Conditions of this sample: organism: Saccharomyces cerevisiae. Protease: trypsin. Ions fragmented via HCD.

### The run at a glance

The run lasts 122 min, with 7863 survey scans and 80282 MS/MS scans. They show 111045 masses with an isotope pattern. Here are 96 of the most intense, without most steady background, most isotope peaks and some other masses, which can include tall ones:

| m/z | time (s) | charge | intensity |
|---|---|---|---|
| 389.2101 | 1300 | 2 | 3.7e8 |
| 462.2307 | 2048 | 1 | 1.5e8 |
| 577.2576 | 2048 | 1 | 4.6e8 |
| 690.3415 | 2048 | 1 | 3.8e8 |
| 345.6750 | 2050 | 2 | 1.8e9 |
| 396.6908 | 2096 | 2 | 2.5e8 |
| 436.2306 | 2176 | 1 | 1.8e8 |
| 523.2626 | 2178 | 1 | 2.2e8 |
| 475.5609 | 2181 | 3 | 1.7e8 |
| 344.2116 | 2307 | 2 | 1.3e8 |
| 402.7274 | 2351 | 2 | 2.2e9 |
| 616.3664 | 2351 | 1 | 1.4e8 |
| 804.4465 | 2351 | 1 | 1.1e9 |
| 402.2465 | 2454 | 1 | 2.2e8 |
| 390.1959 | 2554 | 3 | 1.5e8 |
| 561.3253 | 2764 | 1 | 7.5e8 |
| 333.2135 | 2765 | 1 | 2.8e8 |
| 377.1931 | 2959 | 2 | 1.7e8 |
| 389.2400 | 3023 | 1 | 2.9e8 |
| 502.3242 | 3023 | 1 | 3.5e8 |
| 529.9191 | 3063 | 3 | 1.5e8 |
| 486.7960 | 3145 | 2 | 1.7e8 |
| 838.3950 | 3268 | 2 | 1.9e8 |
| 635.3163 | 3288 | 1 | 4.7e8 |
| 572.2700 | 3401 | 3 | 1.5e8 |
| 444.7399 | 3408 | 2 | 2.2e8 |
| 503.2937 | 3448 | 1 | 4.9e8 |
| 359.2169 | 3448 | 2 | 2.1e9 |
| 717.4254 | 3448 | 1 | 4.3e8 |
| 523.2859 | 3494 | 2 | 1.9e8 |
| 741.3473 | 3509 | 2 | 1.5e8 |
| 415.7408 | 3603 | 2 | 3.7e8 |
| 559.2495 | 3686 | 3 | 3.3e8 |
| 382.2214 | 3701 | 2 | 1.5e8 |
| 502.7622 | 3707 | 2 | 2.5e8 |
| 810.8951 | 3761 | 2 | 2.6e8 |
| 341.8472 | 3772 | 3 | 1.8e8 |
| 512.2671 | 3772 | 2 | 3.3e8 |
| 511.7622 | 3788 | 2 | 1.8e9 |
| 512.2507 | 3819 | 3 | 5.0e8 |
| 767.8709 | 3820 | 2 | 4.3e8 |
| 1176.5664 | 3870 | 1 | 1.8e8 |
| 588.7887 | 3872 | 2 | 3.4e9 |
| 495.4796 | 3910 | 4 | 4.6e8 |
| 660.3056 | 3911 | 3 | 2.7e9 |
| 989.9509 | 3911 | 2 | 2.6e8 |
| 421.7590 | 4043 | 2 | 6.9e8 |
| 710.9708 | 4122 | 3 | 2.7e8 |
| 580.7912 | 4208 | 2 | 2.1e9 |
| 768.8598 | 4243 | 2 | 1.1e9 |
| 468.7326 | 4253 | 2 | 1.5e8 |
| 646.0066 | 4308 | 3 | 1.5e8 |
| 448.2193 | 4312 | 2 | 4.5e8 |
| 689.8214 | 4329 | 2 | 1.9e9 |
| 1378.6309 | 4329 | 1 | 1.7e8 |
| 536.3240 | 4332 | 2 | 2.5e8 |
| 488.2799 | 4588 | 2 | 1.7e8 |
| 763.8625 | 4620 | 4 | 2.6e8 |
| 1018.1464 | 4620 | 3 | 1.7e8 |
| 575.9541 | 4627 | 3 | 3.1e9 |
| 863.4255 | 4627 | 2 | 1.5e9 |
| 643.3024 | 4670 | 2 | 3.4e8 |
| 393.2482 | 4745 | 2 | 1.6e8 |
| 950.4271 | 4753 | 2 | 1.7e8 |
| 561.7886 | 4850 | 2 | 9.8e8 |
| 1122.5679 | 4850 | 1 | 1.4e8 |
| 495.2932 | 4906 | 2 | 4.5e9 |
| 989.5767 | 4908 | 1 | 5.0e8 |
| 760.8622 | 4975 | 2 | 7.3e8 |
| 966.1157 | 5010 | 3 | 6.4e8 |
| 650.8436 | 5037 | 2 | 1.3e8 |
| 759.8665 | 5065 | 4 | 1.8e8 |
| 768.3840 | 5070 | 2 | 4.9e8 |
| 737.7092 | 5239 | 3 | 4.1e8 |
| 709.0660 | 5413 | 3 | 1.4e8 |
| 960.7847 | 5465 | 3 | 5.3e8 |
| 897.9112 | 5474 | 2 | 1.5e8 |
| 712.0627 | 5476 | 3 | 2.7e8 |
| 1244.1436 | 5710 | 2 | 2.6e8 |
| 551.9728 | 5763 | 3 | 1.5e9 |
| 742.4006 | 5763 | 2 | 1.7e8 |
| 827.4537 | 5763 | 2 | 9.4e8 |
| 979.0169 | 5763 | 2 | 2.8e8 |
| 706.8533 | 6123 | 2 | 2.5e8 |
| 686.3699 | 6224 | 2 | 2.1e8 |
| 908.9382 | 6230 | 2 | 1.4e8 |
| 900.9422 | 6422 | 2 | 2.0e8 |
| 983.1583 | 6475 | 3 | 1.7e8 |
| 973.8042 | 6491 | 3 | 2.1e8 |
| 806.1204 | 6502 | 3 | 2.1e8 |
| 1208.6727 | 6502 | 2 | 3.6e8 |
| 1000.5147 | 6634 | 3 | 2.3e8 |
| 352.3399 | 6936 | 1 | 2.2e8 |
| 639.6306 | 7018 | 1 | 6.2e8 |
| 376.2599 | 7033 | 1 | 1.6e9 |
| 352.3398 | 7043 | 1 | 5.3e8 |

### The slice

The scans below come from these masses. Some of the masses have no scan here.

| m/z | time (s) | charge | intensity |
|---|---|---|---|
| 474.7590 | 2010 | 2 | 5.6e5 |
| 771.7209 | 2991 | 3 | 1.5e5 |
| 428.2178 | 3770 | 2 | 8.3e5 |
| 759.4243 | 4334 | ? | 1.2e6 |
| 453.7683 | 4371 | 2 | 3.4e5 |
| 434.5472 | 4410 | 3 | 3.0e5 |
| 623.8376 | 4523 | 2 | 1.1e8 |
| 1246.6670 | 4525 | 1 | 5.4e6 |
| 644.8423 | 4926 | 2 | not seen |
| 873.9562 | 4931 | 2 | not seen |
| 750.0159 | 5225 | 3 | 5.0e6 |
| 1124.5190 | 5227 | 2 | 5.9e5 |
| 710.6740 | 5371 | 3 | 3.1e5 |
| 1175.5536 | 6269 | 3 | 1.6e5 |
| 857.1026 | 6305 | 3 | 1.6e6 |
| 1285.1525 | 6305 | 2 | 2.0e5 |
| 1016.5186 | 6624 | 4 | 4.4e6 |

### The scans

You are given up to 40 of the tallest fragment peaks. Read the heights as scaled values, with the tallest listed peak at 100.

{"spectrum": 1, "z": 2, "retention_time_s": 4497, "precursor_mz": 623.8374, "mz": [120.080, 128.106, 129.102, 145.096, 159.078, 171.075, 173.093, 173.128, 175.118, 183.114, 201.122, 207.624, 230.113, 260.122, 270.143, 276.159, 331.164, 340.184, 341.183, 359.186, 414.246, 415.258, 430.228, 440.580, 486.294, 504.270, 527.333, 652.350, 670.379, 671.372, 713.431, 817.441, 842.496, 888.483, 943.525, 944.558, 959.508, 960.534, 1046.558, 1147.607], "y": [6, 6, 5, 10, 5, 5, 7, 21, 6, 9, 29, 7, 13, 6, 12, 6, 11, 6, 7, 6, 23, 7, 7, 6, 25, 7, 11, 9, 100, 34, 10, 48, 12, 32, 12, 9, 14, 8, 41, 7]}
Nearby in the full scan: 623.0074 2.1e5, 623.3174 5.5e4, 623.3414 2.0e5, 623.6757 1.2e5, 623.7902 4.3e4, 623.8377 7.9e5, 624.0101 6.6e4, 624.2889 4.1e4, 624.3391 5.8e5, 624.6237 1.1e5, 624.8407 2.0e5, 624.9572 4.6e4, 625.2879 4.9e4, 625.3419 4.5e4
Best hit: VTSAAFPSPIEK
Match confidence: very high
Ion assignments:
y2 276.159
y4 486.294
y6 670.379
y7 817.441
y8 888.483
y9 959.508
y10 1046.558
y11 1147.607
b2 201.122
b4 359.186
b5 430.228
y1-H2O 129.102
b2-H2O 183.114
b3-H2O 270.143
b4-H2O 341.183
a2 173.128
int SA 159.078
int SAA 230.113
int TSAA 331.164
int PIE 340.184
immonium F 120.080
Probable co-eluting peptide: TAFKPHELTESVLPAAR (3+), giving b2 173.093, y1 175.118, y4 414.246, y5 527.333, y7 713.431, y9 943.525

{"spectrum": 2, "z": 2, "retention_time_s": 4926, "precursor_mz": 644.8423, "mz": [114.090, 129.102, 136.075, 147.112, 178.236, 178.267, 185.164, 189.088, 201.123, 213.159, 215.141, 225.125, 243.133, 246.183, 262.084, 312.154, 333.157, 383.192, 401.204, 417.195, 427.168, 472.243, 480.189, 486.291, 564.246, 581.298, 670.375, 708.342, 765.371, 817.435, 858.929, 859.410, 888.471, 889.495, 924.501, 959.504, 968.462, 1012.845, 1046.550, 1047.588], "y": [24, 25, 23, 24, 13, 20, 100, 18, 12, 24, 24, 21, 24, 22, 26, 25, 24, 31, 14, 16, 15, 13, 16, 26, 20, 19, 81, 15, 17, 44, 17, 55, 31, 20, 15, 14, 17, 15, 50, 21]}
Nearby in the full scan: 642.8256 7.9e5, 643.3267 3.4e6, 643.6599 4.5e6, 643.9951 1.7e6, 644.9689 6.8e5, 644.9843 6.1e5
Compared with scan 1, this peptide measures about 42.01 Da heavier. Recurring here: scan 1's y4, y6, y7, y8, y9 and y10. Shifted by that mass: scan 1's b2 to 243.133, b4 to 401.204, b5 to 472.243.
Best hit: [Acetyl]-VTSAAFPSPIEK
Match confidence: high
Ion assignments:
y1 147.112
y4 486.291
y6 670.375
y7 817.435
y8 888.471
y9 959.504
y10 1046.550
b2 243.133
b4 401.204
b5 472.243
y1-H2O 129.102
b2-H2O 225.125
b3-H2O 312.154
b4-H2O 383.192
a1 114.090
a2 215.141
int TS 189.088

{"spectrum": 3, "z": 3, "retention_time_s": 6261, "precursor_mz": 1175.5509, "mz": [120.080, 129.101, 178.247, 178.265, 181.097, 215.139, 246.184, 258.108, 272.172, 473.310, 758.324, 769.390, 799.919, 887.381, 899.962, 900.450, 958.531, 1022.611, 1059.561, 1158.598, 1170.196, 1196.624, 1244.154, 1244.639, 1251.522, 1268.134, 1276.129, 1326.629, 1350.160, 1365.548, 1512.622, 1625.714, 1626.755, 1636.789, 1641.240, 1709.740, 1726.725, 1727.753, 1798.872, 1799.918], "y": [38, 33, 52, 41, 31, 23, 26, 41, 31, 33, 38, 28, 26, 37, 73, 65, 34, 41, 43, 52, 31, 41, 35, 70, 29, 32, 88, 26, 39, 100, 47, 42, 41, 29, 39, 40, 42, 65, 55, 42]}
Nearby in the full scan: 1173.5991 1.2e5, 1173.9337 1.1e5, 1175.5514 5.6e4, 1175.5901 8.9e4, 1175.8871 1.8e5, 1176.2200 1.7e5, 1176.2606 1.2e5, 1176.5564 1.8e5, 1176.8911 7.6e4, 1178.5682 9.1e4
Best hit: DRLEEDESFEDFLTPQTEFHTDAIADLNVK
Match confidence: high
Ion assignments:
y2 246.184
y4 473.310
y9 958.531
y10 1059.561
y11 1196.624
y16 1798.872
y16²⁺ 899.962
y22²⁺ 1276.129
b6 758.324
b7 887.381
b11 1365.548
b12 1512.622
b13 1625.714
b14 1726.725
y1-H2O 129.101
b14-NH3 1709.740
int LT 215.139
immonium F 120.080

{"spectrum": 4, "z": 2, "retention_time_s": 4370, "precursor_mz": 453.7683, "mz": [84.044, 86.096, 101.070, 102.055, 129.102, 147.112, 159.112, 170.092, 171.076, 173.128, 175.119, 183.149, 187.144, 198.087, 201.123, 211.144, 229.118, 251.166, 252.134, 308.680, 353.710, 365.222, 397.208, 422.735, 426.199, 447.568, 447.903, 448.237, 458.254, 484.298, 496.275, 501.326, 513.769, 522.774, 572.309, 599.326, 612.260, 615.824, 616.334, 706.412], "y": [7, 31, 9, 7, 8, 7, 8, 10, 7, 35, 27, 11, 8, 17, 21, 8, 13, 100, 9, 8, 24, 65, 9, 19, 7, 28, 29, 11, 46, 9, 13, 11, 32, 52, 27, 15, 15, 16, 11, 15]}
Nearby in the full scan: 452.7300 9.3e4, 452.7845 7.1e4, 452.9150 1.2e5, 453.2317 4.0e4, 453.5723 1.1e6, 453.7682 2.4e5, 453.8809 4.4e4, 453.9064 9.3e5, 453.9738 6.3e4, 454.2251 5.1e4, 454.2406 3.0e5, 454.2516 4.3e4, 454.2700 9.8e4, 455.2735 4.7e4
Best hit: SLPIVYSK
Match confidence: low
Ion assignments:
y1 147.112
y3 397.208
y4 496.275
y6 706.412
y6²⁺ 353.710
b2 201.123
y1-H2O 129.102
a2 173.128
immonium L/I 86.096

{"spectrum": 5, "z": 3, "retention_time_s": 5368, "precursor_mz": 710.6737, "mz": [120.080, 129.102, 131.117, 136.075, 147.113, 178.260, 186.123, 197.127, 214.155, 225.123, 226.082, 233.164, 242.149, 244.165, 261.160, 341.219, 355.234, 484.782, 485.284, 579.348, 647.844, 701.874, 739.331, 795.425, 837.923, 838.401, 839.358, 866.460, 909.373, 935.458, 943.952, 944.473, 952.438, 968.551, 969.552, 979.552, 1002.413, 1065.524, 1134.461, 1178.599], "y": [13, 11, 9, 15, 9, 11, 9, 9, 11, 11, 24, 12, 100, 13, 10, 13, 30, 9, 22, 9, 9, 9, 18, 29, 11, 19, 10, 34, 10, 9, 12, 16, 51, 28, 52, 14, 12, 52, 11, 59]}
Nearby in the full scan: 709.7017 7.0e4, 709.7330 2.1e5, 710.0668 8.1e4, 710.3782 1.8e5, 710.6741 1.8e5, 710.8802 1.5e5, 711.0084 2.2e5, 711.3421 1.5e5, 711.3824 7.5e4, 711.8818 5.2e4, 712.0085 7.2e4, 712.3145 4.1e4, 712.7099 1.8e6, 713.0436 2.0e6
Best hit: ENPDGTKDYMLASESVVFK
Match confidence: high
Ion assignments:
y1 147.113
y3²⁺ 197.127
y5 579.348
y7 795.425
y8 866.460
y9 979.552
y15²⁺ 837.923
y17²⁺ 943.952
y1-H2O 129.102
y17-NH3²⁺ 935.458
b2-H2O 226.082
b8-H2O 839.358
b9-H2O 1002.413
immonium F 120.080
immonium Y 136.075

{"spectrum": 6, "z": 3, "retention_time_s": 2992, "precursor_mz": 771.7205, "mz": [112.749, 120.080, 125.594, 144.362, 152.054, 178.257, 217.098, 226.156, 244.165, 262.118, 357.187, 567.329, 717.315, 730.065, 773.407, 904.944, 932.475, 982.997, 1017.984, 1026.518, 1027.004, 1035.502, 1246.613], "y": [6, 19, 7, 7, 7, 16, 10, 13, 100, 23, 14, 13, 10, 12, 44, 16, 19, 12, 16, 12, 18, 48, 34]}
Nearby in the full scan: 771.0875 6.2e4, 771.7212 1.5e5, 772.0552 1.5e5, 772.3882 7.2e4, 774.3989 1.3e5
Best hit: FNSTTTTAPSHKDDVRPVDPK
Match confidence: low
Ion assignments:
y2 244.165
y17²⁺ 932.475
y18²⁺ 982.997
y19²⁺ 1026.518
b2 262.118
b19²⁺ 1035.502
y2-H2O 226.156
immonium F 120.080

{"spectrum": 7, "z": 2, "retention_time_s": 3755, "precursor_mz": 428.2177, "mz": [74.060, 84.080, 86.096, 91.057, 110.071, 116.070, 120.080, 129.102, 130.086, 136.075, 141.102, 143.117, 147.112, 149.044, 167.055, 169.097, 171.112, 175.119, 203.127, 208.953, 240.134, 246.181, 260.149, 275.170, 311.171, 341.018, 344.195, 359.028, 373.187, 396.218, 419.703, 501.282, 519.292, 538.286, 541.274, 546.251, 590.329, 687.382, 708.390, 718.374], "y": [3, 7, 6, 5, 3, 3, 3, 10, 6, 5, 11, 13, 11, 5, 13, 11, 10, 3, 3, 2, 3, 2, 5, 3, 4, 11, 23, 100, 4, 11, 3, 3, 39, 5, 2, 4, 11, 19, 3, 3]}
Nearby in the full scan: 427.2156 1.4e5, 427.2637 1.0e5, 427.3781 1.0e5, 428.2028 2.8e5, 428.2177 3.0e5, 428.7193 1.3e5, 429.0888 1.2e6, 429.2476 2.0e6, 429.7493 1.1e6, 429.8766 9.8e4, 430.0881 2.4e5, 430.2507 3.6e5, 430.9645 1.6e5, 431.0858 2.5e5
Best hit: M[Oxidation]GLEYVK
Match confidence: high
Ion assignments:
y1 147.112
y2 246.181
y4 538.286
y6 708.390
y1-H2O 129.102
y1-NH3 130.086
parent-CH4SO²⁺ 396.218
parent-NH3²⁺ 419.703
immonium K-NH3 84.080
immonium L/I 86.096
immonium Y 136.075

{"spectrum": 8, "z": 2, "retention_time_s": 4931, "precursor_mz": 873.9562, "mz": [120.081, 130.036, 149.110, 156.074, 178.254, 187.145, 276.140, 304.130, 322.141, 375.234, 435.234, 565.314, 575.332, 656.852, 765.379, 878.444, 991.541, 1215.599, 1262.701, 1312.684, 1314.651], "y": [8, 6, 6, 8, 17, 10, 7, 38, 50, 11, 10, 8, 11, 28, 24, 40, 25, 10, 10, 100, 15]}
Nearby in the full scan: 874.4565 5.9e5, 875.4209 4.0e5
Best hit: GYTLPSHIISTSDVTR
Match confidence: high
Ion assignments:
y3 375.234
y7 765.379
y8 878.444
y9 991.541
y12 1312.684
y12²⁺ 656.852
b3 322.141
b8²⁺ 435.234
b3-H2O 304.130

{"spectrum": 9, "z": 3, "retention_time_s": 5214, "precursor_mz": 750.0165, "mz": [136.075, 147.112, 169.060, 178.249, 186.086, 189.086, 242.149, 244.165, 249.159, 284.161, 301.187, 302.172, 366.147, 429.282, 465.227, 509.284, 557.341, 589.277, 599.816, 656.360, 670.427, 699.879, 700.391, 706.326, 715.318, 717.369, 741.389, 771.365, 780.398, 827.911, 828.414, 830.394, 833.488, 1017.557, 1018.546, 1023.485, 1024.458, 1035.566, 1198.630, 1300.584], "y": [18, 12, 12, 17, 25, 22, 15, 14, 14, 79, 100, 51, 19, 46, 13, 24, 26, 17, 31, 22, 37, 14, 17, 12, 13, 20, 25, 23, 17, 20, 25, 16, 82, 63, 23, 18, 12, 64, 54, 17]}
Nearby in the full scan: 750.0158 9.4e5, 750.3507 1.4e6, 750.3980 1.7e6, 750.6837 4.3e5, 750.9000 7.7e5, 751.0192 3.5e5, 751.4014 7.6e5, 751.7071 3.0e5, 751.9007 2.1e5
Best hit: GQM[Oxidation]NFILQNYDQAGKDFDK
Match confidence: high
Ion assignments:
y1 147.112
y7 780.398
y9 1023.485
y11 1300.584
y13²⁺ 771.365
y14²⁺ 827.911
b2 186.086
b2-NH3 169.060
immonium Y 136.075
y14²⁺ isotope 828.414

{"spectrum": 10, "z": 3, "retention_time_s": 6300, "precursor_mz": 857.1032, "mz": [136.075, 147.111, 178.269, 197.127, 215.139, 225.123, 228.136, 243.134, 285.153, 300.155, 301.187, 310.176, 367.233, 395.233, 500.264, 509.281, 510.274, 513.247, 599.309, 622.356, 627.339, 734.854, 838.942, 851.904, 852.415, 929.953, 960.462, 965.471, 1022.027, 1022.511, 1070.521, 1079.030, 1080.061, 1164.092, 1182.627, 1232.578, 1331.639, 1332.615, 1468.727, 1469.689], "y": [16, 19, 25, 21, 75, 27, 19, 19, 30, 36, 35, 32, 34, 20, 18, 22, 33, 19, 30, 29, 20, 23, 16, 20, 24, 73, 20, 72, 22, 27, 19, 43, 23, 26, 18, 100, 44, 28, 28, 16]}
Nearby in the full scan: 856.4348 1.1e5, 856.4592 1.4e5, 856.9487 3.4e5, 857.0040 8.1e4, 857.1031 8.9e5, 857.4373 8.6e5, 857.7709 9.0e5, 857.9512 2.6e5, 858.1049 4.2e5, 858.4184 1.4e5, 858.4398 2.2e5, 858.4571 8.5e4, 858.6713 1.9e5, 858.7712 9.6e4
Best hit: ELGLNLAGVSFHVGSGASDFTSLYK
Match confidence: very high
Ion assignments:
y1 147.111
y2 310.176
y8 960.462
y12 1232.578
y13 1331.639
y14 1468.727
y14²⁺ 734.854
y16²⁺ 851.904
y18²⁺ 929.953
y19²⁺ 965.471
y20²⁺ 1022.027
y21²⁺ 1079.030
y23²⁺ 1164.092
b2 243.134
b3 300.155
y10-H2O 1070.521
b2-H2O 225.123
b4-H2O 395.233
b5-H2O 509.281
b6-H2O 622.356
a2 215.139
int LN 228.136
immonium Y 136.075

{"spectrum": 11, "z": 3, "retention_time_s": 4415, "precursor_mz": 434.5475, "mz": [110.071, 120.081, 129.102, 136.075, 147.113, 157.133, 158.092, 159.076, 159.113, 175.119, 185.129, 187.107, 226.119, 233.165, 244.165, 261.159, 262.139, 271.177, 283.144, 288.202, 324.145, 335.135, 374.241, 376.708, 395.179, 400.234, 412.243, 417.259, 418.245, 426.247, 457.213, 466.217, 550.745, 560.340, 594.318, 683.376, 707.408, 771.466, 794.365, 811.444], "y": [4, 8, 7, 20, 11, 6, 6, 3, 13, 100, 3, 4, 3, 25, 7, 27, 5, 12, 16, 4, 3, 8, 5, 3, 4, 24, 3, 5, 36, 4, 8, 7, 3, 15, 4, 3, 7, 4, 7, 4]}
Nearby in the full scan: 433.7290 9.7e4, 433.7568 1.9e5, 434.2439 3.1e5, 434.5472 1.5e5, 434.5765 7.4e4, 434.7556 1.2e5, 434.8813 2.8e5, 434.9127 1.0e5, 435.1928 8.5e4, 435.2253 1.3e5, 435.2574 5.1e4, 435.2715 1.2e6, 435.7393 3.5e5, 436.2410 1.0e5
Best hit: LAWHTSGTWDK
Match confidence: high
Ion assignments:
y1 147.113
y2 262.139
y7 794.365
y8²⁺ 466.217
b2 185.129
y1-H2O 129.102
y8-H2O²⁺ 457.213
y9-NH3²⁺ 550.745
a2 157.133
immonium H 110.071

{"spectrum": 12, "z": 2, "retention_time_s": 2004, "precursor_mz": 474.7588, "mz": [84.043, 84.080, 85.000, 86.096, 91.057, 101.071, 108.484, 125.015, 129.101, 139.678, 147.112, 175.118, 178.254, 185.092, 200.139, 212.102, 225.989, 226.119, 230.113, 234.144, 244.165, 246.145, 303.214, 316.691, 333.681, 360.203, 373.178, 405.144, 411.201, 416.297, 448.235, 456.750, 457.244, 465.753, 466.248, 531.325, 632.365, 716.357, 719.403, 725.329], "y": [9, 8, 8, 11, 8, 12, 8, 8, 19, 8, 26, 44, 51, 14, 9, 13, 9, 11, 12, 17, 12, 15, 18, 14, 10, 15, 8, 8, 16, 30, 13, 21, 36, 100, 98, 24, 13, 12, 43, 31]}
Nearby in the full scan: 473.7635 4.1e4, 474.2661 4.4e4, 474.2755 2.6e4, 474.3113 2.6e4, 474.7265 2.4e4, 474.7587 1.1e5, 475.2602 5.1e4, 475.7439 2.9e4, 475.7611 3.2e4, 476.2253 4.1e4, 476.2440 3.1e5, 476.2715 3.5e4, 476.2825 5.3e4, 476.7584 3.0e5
Best hit: QTSTDIKR
Match confidence: very high
Ion assignments:
y1 175.118
y2 303.214
y3 416.297
y4 531.325
y5 632.365
y5²⁺ 316.691
y6 719.403
y6²⁺ 360.203
b2 230.113
b2-H2O 212.102
a1 101.071
parent-H2O²⁺ 465.753
parent-NH3²⁺ 466.248
immonium Q-NH3 84.043
immonium K-NH3 84.080
immonium L/I 86.096

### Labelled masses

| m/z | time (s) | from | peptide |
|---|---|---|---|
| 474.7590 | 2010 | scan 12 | QTSTDIKR |
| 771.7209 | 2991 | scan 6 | FNSTTTTAPSHKDDVRPVDPK (uncertain) |
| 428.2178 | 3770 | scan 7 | M[Oxidation]GLEYVK |
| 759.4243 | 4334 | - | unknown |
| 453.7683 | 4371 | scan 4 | SLPIVYSK (uncertain) |
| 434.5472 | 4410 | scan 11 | LAWHTSGTWDK |
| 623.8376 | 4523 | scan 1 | VTSAAFPSPIEK |
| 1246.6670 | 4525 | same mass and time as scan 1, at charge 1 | VTSAAFPSPIEK |
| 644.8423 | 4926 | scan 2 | [Acetyl]-VTSAAFPSPIEK |
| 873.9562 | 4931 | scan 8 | GYTLPSHIISTSDVTR |
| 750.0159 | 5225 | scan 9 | GQM[Oxidation]NFILQNYDQAGKDFDK |
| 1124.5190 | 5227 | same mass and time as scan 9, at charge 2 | GQM[Oxidation]NFILQNYDQAGKDFDK |
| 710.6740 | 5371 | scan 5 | ENPDGTKDYMLASESVVFK |
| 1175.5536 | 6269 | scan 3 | DRLEEDESFEDFLTPQTEFHTDAIADLNVK |
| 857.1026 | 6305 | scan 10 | ELGLNLAGVSFHVGSGASDFTSLYK |
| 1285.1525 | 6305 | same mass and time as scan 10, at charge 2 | ELGLNLAGVSFHVGSGASDFTSLYK |
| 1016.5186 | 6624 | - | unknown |